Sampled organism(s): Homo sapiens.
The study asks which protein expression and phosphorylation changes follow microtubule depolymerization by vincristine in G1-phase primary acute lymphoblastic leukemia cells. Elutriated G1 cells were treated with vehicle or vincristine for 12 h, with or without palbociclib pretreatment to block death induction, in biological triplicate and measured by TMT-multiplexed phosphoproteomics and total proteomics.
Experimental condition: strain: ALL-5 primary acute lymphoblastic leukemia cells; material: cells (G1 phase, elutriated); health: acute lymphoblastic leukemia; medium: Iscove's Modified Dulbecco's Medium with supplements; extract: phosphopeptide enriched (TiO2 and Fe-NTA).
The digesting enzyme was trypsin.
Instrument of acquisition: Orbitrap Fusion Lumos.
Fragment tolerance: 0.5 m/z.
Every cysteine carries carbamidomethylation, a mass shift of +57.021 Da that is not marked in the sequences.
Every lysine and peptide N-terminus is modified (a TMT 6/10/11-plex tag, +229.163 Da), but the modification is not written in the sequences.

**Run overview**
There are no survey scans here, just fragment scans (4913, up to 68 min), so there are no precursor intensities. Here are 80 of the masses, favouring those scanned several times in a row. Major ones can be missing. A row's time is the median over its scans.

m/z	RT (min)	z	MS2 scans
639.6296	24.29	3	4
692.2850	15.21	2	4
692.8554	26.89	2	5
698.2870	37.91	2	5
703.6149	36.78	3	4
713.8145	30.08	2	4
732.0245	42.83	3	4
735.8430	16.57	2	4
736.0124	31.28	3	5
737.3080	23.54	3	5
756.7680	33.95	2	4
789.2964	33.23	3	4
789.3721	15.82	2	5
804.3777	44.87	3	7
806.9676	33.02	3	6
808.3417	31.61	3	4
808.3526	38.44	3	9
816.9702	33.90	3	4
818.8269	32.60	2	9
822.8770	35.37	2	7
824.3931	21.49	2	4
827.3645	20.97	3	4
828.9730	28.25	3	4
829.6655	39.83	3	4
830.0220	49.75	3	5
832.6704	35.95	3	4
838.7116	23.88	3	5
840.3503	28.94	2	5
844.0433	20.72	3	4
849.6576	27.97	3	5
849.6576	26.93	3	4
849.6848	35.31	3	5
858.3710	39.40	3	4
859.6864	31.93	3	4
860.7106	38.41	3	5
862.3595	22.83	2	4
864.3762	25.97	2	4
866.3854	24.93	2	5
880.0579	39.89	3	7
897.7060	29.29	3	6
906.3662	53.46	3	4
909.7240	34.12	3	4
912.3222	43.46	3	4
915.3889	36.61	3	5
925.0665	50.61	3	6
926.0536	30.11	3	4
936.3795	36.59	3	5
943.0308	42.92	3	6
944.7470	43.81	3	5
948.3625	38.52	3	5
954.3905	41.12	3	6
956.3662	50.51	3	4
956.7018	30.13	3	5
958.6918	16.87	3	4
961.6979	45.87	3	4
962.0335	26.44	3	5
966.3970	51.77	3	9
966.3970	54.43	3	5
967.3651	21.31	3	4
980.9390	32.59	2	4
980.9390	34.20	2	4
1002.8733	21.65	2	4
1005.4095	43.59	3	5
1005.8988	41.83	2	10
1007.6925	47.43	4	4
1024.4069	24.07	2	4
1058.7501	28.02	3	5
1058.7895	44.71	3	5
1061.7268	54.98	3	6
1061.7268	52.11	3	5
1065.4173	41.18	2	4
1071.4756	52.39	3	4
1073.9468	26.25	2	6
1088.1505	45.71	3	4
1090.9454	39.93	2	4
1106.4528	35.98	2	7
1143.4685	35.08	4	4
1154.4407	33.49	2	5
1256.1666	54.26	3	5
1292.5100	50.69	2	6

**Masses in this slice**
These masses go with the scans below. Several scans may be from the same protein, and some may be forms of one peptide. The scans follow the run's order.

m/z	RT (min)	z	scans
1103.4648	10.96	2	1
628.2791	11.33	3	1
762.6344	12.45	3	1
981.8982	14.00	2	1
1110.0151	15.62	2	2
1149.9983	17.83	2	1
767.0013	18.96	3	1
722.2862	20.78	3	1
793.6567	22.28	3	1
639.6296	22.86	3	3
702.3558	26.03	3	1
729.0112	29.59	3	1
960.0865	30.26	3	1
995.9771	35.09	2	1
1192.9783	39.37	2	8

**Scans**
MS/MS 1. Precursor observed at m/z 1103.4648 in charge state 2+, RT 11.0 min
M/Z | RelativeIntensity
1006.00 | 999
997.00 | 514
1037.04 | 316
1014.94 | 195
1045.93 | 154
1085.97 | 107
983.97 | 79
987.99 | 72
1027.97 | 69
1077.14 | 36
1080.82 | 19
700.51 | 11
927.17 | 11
Annotation: -
Peptide candidates: none found

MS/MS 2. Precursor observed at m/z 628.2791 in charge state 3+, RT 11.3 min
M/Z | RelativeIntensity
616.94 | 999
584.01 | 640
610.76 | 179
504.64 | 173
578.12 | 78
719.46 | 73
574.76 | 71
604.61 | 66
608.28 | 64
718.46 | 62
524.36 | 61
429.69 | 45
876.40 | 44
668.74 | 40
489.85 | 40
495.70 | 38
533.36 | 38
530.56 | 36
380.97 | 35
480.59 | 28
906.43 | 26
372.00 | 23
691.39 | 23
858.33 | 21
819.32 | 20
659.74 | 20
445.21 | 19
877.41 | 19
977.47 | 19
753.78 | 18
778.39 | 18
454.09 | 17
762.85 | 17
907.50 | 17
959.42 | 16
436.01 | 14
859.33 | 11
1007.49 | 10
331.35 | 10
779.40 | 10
Annotation: {"429.69": "y8-H2O²⁺", "504.64": "b8²⁺ or y10-H3PO4²⁺", "533.36": "y5-H3PO4", "691.39": "b5", "718.46": "y6", "876.40": "y8", "877.41": "y8 13C", "906.43": "b7", "907.50": "b7 13C", "977.47": "y9"}
Peptide candidates:
1) TGSESSQTGTSTTS[Phospho]SR (very weak)
2) TGSESSQTGTSTTSS[Phospho]R (very weak)
3) TGSESSQTGTS[Phospho]TTSSR (very weak)
4) TGSESSQTGTSTT[Phospho]SSR (very weak)
Localization is not certain.
Source protein: Eukaryotic translation initiation factor 4B (EIF4B, P23588)

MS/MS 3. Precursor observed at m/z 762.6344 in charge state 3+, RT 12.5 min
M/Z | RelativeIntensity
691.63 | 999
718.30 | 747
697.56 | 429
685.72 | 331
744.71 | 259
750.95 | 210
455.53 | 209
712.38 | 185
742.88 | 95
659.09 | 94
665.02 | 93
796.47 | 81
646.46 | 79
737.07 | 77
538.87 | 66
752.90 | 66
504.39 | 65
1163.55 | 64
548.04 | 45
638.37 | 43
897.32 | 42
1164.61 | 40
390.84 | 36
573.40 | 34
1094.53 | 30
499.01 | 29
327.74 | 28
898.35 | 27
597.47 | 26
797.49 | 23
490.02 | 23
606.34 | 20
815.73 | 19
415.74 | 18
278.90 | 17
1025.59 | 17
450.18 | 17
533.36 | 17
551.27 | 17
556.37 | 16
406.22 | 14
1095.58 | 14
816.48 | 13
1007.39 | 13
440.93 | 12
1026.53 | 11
Annotation: {"327.74": "b3²⁺", "390.84": "b5-H3PO4²⁺", "455.53": "b6-H3PO4²⁺ or b2-H3PO4", "499.01": "b7-H3PO4²⁺", "556.37": "b3-H3PO4", "638.37": "y6", "646.46": "b9-H3PO4²⁺", "796.47": "y8", "797.49": "y8 13C", "897.32": "y9", "898.35": "y9 13C", "1025.59": "y10", "1026.53": "y10 13C", "1163.55": "b8-H3PO4", "1164.61": "b8-H3PO4 13C"}
Peptide candidates:
1) S[Phospho]RTGS[Phospho]ESS[Phospho]QTGTSTTSSR (very weak)
2) SRT[Phospho]GS[Phospho]ESS[Phospho]QTGTSTTSSR (very weak)
3) SRT[Phospho]GS[Phospho]ES[Phospho]SQTGTSTTSSR (very weak)
Localization is not certain.
Source protein: Eukaryotic translation initiation factor 4B (EIF4B, P23588)

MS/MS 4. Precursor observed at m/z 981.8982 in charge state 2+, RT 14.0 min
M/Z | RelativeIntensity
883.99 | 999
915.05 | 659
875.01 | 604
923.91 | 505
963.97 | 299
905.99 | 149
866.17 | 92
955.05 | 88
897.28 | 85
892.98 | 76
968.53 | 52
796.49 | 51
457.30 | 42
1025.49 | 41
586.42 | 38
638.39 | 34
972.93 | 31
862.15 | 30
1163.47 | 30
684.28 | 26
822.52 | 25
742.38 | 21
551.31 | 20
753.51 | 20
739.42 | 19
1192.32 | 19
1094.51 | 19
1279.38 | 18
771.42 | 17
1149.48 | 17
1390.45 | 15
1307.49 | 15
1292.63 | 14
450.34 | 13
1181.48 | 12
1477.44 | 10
Annotation: {"450.34": "y4", "457.30": "b3-H3PO4", "551.31": "y5", "586.42": "b4-H3PO4", "638.39": "y6", "684.28": "b4", "739.42": "y7", "796.49": "y8", "897.28": "y9", "968.53": "b7-H3PO4", "972.93": "precursor-H2O²⁺", "1025.49": "y10", "1094.51": "y11-H3PO4", "1149.48": "b8-H2O", "1181.48": "y12-H3PO4", "1307.49": "b10-H2O"}
Peptide candidates:
1) TGS[Phospho]ESS[Phospho]QTGTSTTSSR (moderate)
2) T[Phospho]GSESS[Phospho]QTGTSTTSSR (very weak)
3) TGS[Phospho]ES[Phospho]SQTGTSTTSSR (very weak)
Localization is not certain.
Source protein: Eukaryotic translation initiation factor 4B (EIF4B, P23588)

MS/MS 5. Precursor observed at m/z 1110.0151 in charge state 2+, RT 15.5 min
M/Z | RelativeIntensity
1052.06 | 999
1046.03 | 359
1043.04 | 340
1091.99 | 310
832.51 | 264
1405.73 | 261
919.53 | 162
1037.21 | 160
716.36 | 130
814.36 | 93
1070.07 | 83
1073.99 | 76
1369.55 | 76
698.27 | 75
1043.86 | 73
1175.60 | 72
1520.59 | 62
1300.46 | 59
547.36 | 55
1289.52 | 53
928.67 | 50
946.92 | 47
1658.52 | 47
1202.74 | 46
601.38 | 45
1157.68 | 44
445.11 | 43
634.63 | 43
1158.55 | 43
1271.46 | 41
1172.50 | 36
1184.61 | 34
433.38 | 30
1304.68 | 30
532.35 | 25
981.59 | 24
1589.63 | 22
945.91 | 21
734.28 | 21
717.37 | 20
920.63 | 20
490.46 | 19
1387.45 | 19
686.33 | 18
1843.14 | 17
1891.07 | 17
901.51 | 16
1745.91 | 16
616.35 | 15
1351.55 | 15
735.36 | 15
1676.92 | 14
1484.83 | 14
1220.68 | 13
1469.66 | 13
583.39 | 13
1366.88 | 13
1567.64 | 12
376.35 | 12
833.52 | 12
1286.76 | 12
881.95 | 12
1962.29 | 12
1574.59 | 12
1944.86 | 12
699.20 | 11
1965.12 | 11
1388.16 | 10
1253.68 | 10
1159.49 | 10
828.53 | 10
Annotation: {"433.38": "y2", "532.35": "b3", "547.36": "y4", "601.38": "b4-H3PO4", "716.36": "b5-H3PO4", "814.36": "b5", "832.51": "y7", "833.52": "y7 13C", "901.51": "y8-H2O", "919.53": "y8", "920.63": "y8 13C", "1157.68": "y10-H2O", "1172.50": "b8", "1175.60": "y10", "1202.74": "b9-H3PO4", "1289.52": "b10-H3PO4", "1300.46": "b9", "1304.68": "y11", "1369.55": "b10-H2O", "1405.73": "y12", "1567.64": "b12-H2O", "1589.63": "y14-H3PO4"}
Peptide candidates:
1) SQSS[Phospho]DTEQQSPTSGGGK (strong)
2) SQS[Phospho]SDTEQQSPTSGGGK (very weak)
Localization is not certain.
Source protein: Eukaryotic translation initiation factor 4B (EIF4B, P23588)

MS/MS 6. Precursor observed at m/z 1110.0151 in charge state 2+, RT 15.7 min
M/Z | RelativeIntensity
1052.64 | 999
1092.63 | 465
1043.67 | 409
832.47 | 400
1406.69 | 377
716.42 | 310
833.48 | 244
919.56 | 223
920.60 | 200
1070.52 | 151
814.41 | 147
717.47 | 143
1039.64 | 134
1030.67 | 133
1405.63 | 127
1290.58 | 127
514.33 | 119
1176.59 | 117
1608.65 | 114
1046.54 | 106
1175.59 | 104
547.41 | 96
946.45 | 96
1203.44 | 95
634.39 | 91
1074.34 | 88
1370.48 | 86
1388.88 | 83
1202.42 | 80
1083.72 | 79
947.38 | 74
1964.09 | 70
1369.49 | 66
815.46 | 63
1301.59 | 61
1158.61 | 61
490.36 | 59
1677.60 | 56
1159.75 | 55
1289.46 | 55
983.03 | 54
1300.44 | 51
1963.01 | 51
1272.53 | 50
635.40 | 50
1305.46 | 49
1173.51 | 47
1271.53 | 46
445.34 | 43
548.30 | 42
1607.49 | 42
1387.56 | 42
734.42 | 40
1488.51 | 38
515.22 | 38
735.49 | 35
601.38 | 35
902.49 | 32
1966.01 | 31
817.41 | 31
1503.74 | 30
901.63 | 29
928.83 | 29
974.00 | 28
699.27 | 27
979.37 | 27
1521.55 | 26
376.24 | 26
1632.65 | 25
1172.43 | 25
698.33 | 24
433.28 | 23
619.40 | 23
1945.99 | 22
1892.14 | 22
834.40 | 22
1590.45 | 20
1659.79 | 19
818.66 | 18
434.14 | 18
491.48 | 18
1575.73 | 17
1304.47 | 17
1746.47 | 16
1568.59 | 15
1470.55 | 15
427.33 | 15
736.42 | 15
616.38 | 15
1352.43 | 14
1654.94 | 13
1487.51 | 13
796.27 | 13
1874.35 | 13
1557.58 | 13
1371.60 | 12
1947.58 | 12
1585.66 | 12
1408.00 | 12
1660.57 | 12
Annotation: {"376.24": "y1", "433.28": "y2", "445.34": "b2", "490.36": "y3", "491.48": "y3 13C", "514.33": "b3-H3PO4", "515.22": "b3-H3PO4 13C", "547.41": "y4", "548.30": "y4 13C", "601.38": "b4-H3PO4", "634.39": "y5", "635.40": "y5 13C", "699.27": "b4", "716.42": "b5-H3PO4", "717.47": "b5-H3PO4 13C", "814.41": "b5", "817.41": "b6-H3PO4", "832.47": "y7", "833.48": "y7 13C", "901.63": "y8-H2O", "902.49": "y8-NH3", "919.56": "y8", "946.45": "b7-H3PO4", "1030.67": "y9-NH3", "1074.34": "b8-H3PO4", "1158.61": "y10-NH3", "1159.75": "y10-NH3 13C", "1172.43": "b8", "1175.59": "y10", "1202.42": "b9-H3PO4", "1272.53": "a9", "1289.46": "b10-H3PO4", "1300.44": "b9", "1369.49": "b10-H2O", "1370.48": "b10-NH3", "1371.60": "b10-NH3 13C", "1387.56": "b10", "1405.63": "y12", "1503.74": "y13-NH3", "1585.66": "b12"}
Peptide candidates:
1) SQS[Phospho]SDTEQQSPTSGGGK (weak)
2) S[Phospho]QSSDTEQQSPTSGGGK (weak)
3) SQSS[Phospho]DTEQQSPTSGGGK (very weak)
Localization is not certain.
Source protein: Eukaryotic translation initiation factor 4B (EIF4B, P23588)

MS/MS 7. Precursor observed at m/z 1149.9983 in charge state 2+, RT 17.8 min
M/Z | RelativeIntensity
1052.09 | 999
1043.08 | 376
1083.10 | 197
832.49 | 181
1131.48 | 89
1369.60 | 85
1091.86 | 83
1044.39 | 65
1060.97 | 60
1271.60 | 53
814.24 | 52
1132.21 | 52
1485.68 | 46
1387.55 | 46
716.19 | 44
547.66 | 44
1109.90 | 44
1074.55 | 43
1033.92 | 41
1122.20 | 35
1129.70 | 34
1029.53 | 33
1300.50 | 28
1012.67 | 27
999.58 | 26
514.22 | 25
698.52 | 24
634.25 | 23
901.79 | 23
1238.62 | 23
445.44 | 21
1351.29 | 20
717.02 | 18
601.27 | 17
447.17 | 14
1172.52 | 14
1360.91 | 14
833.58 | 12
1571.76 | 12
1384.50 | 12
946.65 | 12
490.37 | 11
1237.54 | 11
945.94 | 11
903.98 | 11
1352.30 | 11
Relative to scan 5, this peptide measures about 79.97 Da heavier. Recurring here: scan 5's b5, b8, b9 and y7. Shifted by that mass: scan 5's y8 to 999.58, y12 to 1485.68.
Annotation: {"445.44": "b2", "490.37": "y3", "514.22": "b3-H3PO4", "601.27": "b4-H3PO4", "634.25": "y5", "814.24": "b5", "832.49": "y7", "833.58": "y7 13C", "999.58": "y8", "1029.53": "y9-H3PO4", "1044.39": "b7", "1074.55": "b8-H3PO4", "1172.52": "b8", "1237.54": "y10-H2O", "1238.62": "y10-NH3", "1300.50": "b9", "1369.60": "b10-H3PO4", "1387.55": "y12-H3PO4", "1485.68": "y12"}
Peptide candidates:
1) SQS[Phospho]SDTEQQS[Phospho]PTSGGGK (moderate)
2) SQSS[Phospho]DTEQQS[Phospho]PTSGGGK (very weak)
3) S[Phospho]QSSDTEQQS[Phospho]PTSGGGK (very weak)
Localization is not certain.
Source protein: Eukaryotic translation initiation factor 4B (EIF4B, P23588)

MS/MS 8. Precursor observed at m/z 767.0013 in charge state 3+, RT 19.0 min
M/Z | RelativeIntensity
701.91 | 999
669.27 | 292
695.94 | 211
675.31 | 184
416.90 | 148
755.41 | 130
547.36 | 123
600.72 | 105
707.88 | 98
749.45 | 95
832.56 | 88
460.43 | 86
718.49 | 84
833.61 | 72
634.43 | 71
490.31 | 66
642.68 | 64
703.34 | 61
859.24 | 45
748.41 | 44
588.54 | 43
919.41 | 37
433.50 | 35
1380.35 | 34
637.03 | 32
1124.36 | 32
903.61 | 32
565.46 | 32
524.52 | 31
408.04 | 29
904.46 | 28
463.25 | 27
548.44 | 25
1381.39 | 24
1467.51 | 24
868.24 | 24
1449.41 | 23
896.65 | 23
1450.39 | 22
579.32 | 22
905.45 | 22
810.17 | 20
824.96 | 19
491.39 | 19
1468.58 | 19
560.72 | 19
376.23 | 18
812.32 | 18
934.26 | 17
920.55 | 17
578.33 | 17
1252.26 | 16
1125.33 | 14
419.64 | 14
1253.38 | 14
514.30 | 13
Relative to scan 5, the neutral mass is about 79.97 Da heavier. Shared peaks include scan 5's y2, y4 and y7. Shifted by that mass: that scan's b9 to 1380.35.
Annotation: {"416.90": "y7²⁺", "433.50": "y2", "460.43": "y8²⁺", "490.31": "y3", "491.39": "y3 13C", "514.30": "b3-H3PO4", "524.52": "y9²⁺", "547.36": "y4", "548.44": "y4 13C", "579.32": "y10-H2O²⁺", "588.54": "y10²⁺", "634.43": "y5", "703.34": "y12²⁺", "718.49": "y6-NH3", "832.56": "y7", "1124.36": "b7", "1125.33": "b7 13C", "1380.35": "b9", "1381.39": "b9 13C", "1467.51": "b10", "1468.58": "b10 13C"}
Peptide candidates:
1) SQS[Phospho]S[Phospho]DTEQQSPTSGGGK (weak)
2) S[Phospho]QSS[Phospho]DTEQQSPTSGGGK (very weak)
3) SQS[Phospho]SDT[Phospho]EQQSPTSGGGK (very weak)
4) SQSS[Phospho]DT[Phospho]EQQSPTSGGGK (very weak)
Localization is not certain.
Source protein: Eukaryotic translation initiation factor 4B (EIF4B, P23588)

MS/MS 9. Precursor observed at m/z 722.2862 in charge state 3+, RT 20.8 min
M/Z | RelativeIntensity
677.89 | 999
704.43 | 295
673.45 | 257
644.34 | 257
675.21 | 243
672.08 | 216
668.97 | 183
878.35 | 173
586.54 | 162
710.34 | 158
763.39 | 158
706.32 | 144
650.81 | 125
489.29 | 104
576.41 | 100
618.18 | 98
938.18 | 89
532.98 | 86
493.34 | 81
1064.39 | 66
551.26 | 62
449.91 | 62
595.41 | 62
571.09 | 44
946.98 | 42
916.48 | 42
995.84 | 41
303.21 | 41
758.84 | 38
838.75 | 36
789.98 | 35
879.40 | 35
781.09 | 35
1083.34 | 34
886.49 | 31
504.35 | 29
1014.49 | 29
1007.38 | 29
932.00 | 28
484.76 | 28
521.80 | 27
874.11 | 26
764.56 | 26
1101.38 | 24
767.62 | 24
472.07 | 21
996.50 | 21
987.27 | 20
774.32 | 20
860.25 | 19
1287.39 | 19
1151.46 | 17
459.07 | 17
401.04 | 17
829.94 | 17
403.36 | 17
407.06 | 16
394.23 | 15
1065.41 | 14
Annotation: {"303.21": "y2", "489.29": "y3", "504.35": "y8²⁺", "532.98": "y9²⁺", "551.26": "b8²⁺", "576.41": "y10²⁺", "595.41": "b10-H3PO4²⁺", "618.18": "b4", "644.34": "b10²⁺", "706.32": "y5", "758.84": "b13²⁺", "763.39": "y6", "764.56": "y6 13C", "789.98": "b14-H3PO4²⁺", "838.75": "b14²⁺", "878.35": "y7", "879.40": "y7 13C", "886.49": "b6", "916.48": "b7-H3PO4", "932.00": "b15²⁺", "946.98": "b16-H3PO4²⁺", "995.84": "b16²⁺", "1007.38": "y8", "1014.49": "b7", "1064.39": "y9", "1065.41": "y9 13C", "1083.34": "b8-H2O", "1101.38": "b8", "1151.46": "y10"}
Peptide candidates:
1) DGTDTS[Phospho]QSGEDGGCWQR (weak)
2) DGTDT[Phospho]SQSGEDGGCWQR (weak)
Localization is not certain.
Source protein: Bromodomain-containing protein 7 (BRD7, Q9NPI1)

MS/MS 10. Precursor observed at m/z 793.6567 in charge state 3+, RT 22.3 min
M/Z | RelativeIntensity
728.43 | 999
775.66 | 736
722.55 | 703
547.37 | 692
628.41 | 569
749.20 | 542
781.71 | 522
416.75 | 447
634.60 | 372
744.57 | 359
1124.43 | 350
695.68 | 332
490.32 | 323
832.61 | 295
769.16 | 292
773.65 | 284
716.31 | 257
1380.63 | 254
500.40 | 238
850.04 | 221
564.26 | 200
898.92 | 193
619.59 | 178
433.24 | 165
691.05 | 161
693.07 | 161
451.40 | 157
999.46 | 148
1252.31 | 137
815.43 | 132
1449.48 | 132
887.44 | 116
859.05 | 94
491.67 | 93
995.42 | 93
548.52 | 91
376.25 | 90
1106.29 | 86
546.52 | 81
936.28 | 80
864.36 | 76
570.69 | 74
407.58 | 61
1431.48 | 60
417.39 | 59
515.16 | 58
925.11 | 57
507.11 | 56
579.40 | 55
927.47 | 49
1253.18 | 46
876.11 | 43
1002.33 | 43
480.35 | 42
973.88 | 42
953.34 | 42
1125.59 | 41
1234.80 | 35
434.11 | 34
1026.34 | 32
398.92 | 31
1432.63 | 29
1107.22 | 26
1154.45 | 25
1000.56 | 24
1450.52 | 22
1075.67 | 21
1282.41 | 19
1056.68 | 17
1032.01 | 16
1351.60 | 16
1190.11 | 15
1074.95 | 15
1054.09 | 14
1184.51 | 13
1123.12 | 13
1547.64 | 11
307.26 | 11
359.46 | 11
Annotation: {"376.25": "y1", "416.75": "y7²⁺", "417.39": "a2", "433.24": "y2", "434.11": "y2 13C", "451.40": "y8-H3PO4²⁺", "490.32": "y3", "491.67": "y8-H2O²⁺ or y8-NH3²⁺", "500.40": "y8²⁺", "547.37": "y4", "548.52": "y4 13C", "564.26": "y9²⁺", "579.40": "y10-H3PO4²⁺", "619.59": "y10-H2O²⁺", "628.41": "y10²⁺", "634.60": "y5", "691.05": "b9²⁺", "693.07": "y11²⁺", "815.43": "y7-NH3", "832.61": "y7", "864.36": "b12-H2O²⁺", "925.11": "b15-H3PO4²⁺", "936.28": "b14-H2O²⁺", "953.34": "b16-H3PO4²⁺", "973.88": "b15²⁺", "995.42": "b6", "999.46": "y8", "1000.56": "y8 13C", "1002.33": "b16²⁺", "1026.34": "b7-H3PO4", "1106.29": "b7-H2O", "1107.22": "b7-H2O 13C", "1124.43": "b7", "1125.59": "b7 13C", "1154.45": "b8-H3PO4", "1252.31": "b8", "1253.18": "b8 13C", "1380.63": "b9", "1449.48": "b10-H3PO4", "1450.52": "b10-H3PO4 13C", "1547.64": "b10"}
Peptide candidates:
1) SQS[Phospho]S[Phospho]DTEQQS[Phospho]PTSGGGK (weak)
2) S[Phospho]QS[Phospho]SDTEQQS[Phospho]PTSGGGK (very weak)
3) S[Phospho]QSS[Phospho]DTEQQS[Phospho]PTSGGGK (very weak)
4) SQS[Phospho]SDT[Phospho]EQQS[Phospho]PTSGGGK (very weak)
Localization is not certain.
Source protein: Eukaryotic translation initiation factor 4B (EIF4B, P23588)

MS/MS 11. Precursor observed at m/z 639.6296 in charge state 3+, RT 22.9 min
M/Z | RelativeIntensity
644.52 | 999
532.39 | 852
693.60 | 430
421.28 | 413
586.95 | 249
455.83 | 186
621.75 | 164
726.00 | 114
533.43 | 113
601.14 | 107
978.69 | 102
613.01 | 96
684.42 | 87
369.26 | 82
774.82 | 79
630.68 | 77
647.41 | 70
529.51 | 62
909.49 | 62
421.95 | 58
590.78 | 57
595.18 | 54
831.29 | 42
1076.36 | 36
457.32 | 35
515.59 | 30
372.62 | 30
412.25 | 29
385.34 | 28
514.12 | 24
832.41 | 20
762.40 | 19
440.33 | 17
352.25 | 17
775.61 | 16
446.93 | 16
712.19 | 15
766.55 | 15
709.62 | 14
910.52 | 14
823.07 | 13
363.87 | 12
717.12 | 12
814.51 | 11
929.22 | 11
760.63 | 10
Annotation: {"369.26": "y3", "421.28": "b6²⁺", "457.32": "b2", "529.51": "b8-H3PO4²⁺", "532.39": "y4", "533.43": "y4 13C", "586.95": "b9-H3PO4²⁺", "644.52": "b10-H3PO4²⁺", "647.41": "y5", "684.42": "b10-H2O²⁺", "693.60": "b10²⁺", "726.00": "b11-H3PO4²⁺", "909.49": "y7", "910.52": "b7-H3PO4", "1076.36": "y8"}
Peptide candidates:
1) ARPATDS[Phospho]FDDYPPR (very strong)
Source protein: Eukaryotic translation initiation factor 4B (EIF4B, P23588)

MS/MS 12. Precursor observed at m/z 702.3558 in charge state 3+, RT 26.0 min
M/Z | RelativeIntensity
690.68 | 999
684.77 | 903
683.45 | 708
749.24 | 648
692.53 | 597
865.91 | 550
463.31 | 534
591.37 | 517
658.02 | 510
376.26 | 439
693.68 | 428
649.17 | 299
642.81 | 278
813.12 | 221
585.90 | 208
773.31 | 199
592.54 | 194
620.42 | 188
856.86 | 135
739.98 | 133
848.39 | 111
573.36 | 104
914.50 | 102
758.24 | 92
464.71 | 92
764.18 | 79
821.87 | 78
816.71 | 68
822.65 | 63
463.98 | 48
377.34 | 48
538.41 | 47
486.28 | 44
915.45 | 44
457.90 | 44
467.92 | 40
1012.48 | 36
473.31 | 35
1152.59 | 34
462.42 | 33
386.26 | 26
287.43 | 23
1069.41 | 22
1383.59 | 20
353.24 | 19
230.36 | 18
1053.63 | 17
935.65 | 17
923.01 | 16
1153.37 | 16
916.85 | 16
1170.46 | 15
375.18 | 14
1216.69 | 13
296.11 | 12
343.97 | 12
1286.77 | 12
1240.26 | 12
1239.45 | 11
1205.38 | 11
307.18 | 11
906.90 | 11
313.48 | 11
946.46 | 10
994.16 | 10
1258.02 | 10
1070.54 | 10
Annotation: {"376.26": "y1", "377.34": "y1 13C", "457.90": "b7-H3PO4²⁺", "463.31": "y2", "486.28": "b8-H3PO4²⁺", "538.41": "y9-H2O²⁺", "573.36": "y3-H2O", "585.90": "b9²⁺", "591.37": "y3", "592.54": "y3 13C", "620.42": "b10-H2O²⁺", "658.02": "b11²⁺", "692.53": "b12-H2O²⁺", "749.24": "b13-H2O²⁺", "758.24": "b13²⁺", "773.31": "b14-H3PO4²⁺ or y5-H2O", "813.12": "b14-H2O²⁺", "816.71": "b15-H3PO4²⁺", "821.87": "b14²⁺", "848.39": "y6", "856.86": "b15-H2O²⁺ or b15-NH3²⁺", "914.50": "b7-H3PO4", "915.45": "b7-H3PO4 13C", "1012.48": "b7", "1069.41": "b8", "1070.54": "b8 13C", "1152.59": "b9-H2O", "1216.69": "b11-H3PO4", "1383.59": "b12-H2O"}
Peptide candidates:
1) AQS[Phospho]TDSLGTSGSLQSK (weak)
2) AQSTDS[Phospho]LGTSGSLQSK (weak)
3) AQST[Phospho]DSLGTSGSLQSK (very weak)
Localization is not certain.
Source protein: Rab GTPase-binding effector protein 1 (RABEP1, Q15276)

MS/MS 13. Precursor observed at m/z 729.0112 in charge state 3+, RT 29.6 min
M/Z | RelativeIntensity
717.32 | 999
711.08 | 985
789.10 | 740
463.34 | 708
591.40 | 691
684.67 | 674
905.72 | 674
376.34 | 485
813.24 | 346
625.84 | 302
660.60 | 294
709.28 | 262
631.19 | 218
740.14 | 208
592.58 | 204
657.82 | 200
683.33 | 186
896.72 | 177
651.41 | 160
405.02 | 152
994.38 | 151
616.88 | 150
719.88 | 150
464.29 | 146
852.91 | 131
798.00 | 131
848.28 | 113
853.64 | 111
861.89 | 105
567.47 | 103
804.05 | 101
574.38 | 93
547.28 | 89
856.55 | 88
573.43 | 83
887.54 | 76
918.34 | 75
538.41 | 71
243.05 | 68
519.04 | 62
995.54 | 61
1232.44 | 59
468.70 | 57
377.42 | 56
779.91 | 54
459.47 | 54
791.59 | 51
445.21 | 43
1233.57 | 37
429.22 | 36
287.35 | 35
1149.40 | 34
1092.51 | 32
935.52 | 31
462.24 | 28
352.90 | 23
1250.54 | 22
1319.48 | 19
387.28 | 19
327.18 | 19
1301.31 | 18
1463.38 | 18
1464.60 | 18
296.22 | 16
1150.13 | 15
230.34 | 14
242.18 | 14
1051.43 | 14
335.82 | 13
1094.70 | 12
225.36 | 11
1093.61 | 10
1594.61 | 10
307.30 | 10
Annotation: {"352.90": "y4²⁺", "376.34": "y1", "377.42": "y1 13C", "429.22": "b2", "445.21": "y2-H2O", "463.34": "y2", "464.29": "y2 13C", "519.04": "y8²⁺", "538.41": "y9-H2O²⁺", "547.28": "y9²⁺", "573.43": "y3-H2O", "574.38": "y3-NH3", "591.40": "y3", "592.58": "y3 13C", "616.88": "b9-H2O²⁺", "625.84": "b9²⁺", "660.60": "b10-H2O²⁺", "789.10": "b13-H2O²⁺", "791.59": "y5", "798.00": "b13²⁺", "813.24": "b14-H3PO4²⁺", "848.28": "y6", "852.91": "b14-H2O²⁺", "856.55": "b15-H3PO4²⁺", "861.89": "b14²⁺", "896.72": "b15-H2O²⁺", "905.72": "b15²⁺", "935.52": "y7", "994.38": "b7-H3PO4", "995.54": "b7-H3PO4 13C", "1051.43": "b8-H3PO4", "1092.51": "b7", "1149.40": "b8", "1232.44": "b9-H2O", "1233.57": "b9-H2O 13C", "1250.54": "b9", "1594.61": "b13"}
Peptide candidates:
1) AQS[Phospho]TDS[Phospho]LGTSGSLQSK (moderate)
2) AQST[Phospho]DS[Phospho]LGTSGSLQSK (very weak)
3) AQS[Phospho]T[Phospho]DSLGTSGSLQSK (very weak)
Localization is not certain.
Source protein: Rab GTPase-binding effector protein 1 (RABEP1, Q15276)

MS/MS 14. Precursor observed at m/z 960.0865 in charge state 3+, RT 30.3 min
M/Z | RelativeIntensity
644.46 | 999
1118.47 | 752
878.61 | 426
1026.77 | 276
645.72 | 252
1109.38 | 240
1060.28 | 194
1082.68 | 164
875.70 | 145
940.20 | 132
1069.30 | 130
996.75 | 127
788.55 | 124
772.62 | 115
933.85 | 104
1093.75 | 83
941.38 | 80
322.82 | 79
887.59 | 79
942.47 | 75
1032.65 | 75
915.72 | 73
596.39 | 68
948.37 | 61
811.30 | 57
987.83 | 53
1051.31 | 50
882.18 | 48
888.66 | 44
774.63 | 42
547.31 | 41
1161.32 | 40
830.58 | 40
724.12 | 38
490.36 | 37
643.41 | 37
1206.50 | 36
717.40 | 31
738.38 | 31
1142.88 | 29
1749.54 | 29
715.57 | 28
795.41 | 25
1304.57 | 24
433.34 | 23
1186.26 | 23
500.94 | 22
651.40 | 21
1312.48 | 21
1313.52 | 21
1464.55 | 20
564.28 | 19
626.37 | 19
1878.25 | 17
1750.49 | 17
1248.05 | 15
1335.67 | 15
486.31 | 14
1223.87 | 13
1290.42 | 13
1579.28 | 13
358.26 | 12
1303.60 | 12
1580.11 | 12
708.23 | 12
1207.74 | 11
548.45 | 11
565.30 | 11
Annotation: {"322.82": "y5²⁺", "433.34": "y2", "490.36": "y3", "500.94": "y9²⁺", "644.46": "y5", "651.40": "b4", "715.57": "y6", "738.38": "b5", "772.62": "y7 or y14²⁺", "795.41": "b6", "875.70": "b16²⁺", "887.59": "y8", "888.66": "y8 13C", "940.20": "b17²⁺", "996.75": "b18²⁺", "1069.30": "b21-H3PO4²⁺", "1082.68": "b20²⁺", "1109.38": "y23-H3PO4²⁺ or b21-H2O²⁺", "1186.26": "b23-H2O²⁺", "1464.55": "b13", "1749.54": "b16", "1750.49": "b16 13C"}
Peptide candidates:
1) CSSSSGGGS[Phospho]SGDEDGLELDGAPGGGK (weak)
2) CSSSSGGGSS[Phospho]GDEDGLELDGAPGGGK (very weak)
Localization is not certain.
Source protein: Protein RCC2 (RCC2, Q9P258)

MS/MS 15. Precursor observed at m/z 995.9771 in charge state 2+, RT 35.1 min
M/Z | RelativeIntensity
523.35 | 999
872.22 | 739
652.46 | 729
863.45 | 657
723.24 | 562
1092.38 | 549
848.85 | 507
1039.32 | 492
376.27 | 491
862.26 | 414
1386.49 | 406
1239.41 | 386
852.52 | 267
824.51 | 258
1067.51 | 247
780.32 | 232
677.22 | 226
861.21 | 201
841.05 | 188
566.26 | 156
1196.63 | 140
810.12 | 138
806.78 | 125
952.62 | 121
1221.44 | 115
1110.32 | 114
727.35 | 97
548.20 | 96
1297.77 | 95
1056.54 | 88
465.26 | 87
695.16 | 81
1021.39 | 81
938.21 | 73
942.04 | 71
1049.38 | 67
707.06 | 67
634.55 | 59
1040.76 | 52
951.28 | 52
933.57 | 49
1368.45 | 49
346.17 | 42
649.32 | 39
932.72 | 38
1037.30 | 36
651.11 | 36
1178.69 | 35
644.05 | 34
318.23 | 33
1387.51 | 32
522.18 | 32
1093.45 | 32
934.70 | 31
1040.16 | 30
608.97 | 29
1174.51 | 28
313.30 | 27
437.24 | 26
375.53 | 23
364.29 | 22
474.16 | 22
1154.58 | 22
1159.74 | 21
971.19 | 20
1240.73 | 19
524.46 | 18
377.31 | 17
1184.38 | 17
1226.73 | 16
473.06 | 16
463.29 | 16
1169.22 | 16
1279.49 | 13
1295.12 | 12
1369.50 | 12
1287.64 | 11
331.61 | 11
Annotation: -
Peptide candidates: none found

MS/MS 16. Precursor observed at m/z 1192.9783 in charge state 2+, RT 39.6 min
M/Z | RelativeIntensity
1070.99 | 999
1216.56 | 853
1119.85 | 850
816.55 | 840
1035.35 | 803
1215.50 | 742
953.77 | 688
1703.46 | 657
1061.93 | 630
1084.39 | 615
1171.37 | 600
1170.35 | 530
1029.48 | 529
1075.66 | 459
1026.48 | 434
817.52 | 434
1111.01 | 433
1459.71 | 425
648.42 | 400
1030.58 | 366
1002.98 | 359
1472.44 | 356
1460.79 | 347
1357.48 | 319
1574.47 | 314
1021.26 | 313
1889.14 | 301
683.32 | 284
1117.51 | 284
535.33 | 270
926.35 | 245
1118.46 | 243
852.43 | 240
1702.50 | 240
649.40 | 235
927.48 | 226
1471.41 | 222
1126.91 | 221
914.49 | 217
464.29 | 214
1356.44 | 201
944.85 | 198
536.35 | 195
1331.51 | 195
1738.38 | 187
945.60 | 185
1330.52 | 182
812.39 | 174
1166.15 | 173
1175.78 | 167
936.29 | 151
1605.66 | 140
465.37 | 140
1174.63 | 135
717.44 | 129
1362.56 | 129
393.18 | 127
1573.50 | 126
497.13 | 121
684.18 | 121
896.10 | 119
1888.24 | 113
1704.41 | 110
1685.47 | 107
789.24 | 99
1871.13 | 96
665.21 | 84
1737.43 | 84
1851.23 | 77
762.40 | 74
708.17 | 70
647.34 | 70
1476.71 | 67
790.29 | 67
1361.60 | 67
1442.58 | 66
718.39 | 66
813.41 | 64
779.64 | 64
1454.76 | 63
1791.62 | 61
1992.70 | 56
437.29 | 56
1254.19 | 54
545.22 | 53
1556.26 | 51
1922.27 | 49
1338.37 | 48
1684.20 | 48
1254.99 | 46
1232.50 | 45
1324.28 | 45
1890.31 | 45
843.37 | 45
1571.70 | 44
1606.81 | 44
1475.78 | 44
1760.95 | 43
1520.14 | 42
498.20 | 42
Annotation: {"393.18": "b1", "464.29": "b2", "497.13": "y4", "498.20": "y4 13C", "535.33": "b3", "648.42": "b4", "665.21": "y6-H2O", "683.32": "y6", "684.18": "y6 13C", "717.44": "b5-H3PO4", "718.39": "b5-H3PO4 13C", "812.39": "y7", "813.41": "y7 13C", "816.55": "b6-H3PO4", "817.52": "b6-H3PO4 13C", "914.49": "b6", "926.35": "y8", "1029.48": "b7", "1030.58": "b7 13C", "1117.51": "b9-H3PO4", "1118.46": "b9-H3PO4 13C", "1170.35": "y10", "1215.50": "b9", "1232.50": "b10-H3PO4", "1330.52": "b10", "1338.37": "y12-H2O", "1356.44": "y12", "1361.60": "b11-H3PO4", "1442.58": "b11-NH3", "1459.71": "b11", "1460.79": "b11 13C", "1471.41": "y13", "1475.78": "b12-H3PO4", "1737.43": "y15", "1992.70": "y18"}
Peptide candidates:
1) YAALS[Phospho]VDGEDENEGEDYAE (very strong)
Source protein: Eukaryotic translation initiation factor 4B (EIF4B, P23588)

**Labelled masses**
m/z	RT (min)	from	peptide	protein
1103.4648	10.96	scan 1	unknown	-
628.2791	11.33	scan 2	TGSESSQTGTSTTS[Phospho]SR (site uncertain)	EIF4B
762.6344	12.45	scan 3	S[Phospho]RTGS[Phospho]ESS[Phospho]QTGTSTTSSR (site uncertain)	EIF4B
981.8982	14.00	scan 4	TGS[Phospho]ESS[Phospho]QTGTSTTSSR (site uncertain)	EIF4B
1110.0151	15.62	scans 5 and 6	SQSS[Phospho]DTEQQSPTSGGGK (site uncertain)	EIF4B
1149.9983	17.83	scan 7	SQS[Phospho]SDTEQQS[Phospho]PTSGGGK (site uncertain)	EIF4B
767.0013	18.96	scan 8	SQS[Phospho]S[Phospho]DTEQQSPTSGGGK (site uncertain)	EIF4B
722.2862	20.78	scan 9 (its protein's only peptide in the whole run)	DGTDTS[Phospho]QSGEDGGCWQR (site uncertain)	BRD7 (rests on one peptide)
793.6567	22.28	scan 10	SQS[Phospho]S[Phospho]DTEQQS[Phospho]PTSGGGK (site uncertain)	EIF4B
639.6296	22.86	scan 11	ARPATDS[Phospho]FDDYPPR	EIF4B
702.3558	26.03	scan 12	AQS[Phospho]TDSLGTSGSLQSK (site uncertain)	RABEP1
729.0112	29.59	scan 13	AQS[Phospho]TDS[Phospho]LGTSGSLQSK (site uncertain)	RABEP1
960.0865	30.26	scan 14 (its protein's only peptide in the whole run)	CSSSSGGGS[Phospho]SGDEDGLELDGAPGGGK (site uncertain)	RCC2 (rests on one peptide)
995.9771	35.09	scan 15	unknown	-
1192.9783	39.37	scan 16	YAALS[Phospho]VDGEDENEGEDYAE	EIF4B

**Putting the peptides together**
- Scans 2, 3, 4, 5, 6, 7, 8, 10, 11 and 16: 5 peptides of Eukaryotic translation initiation factor 4B (EIF4B, P23588). These scans cover residues 201-214, 418-435, 495-511 and 593-611 of its 611 residues.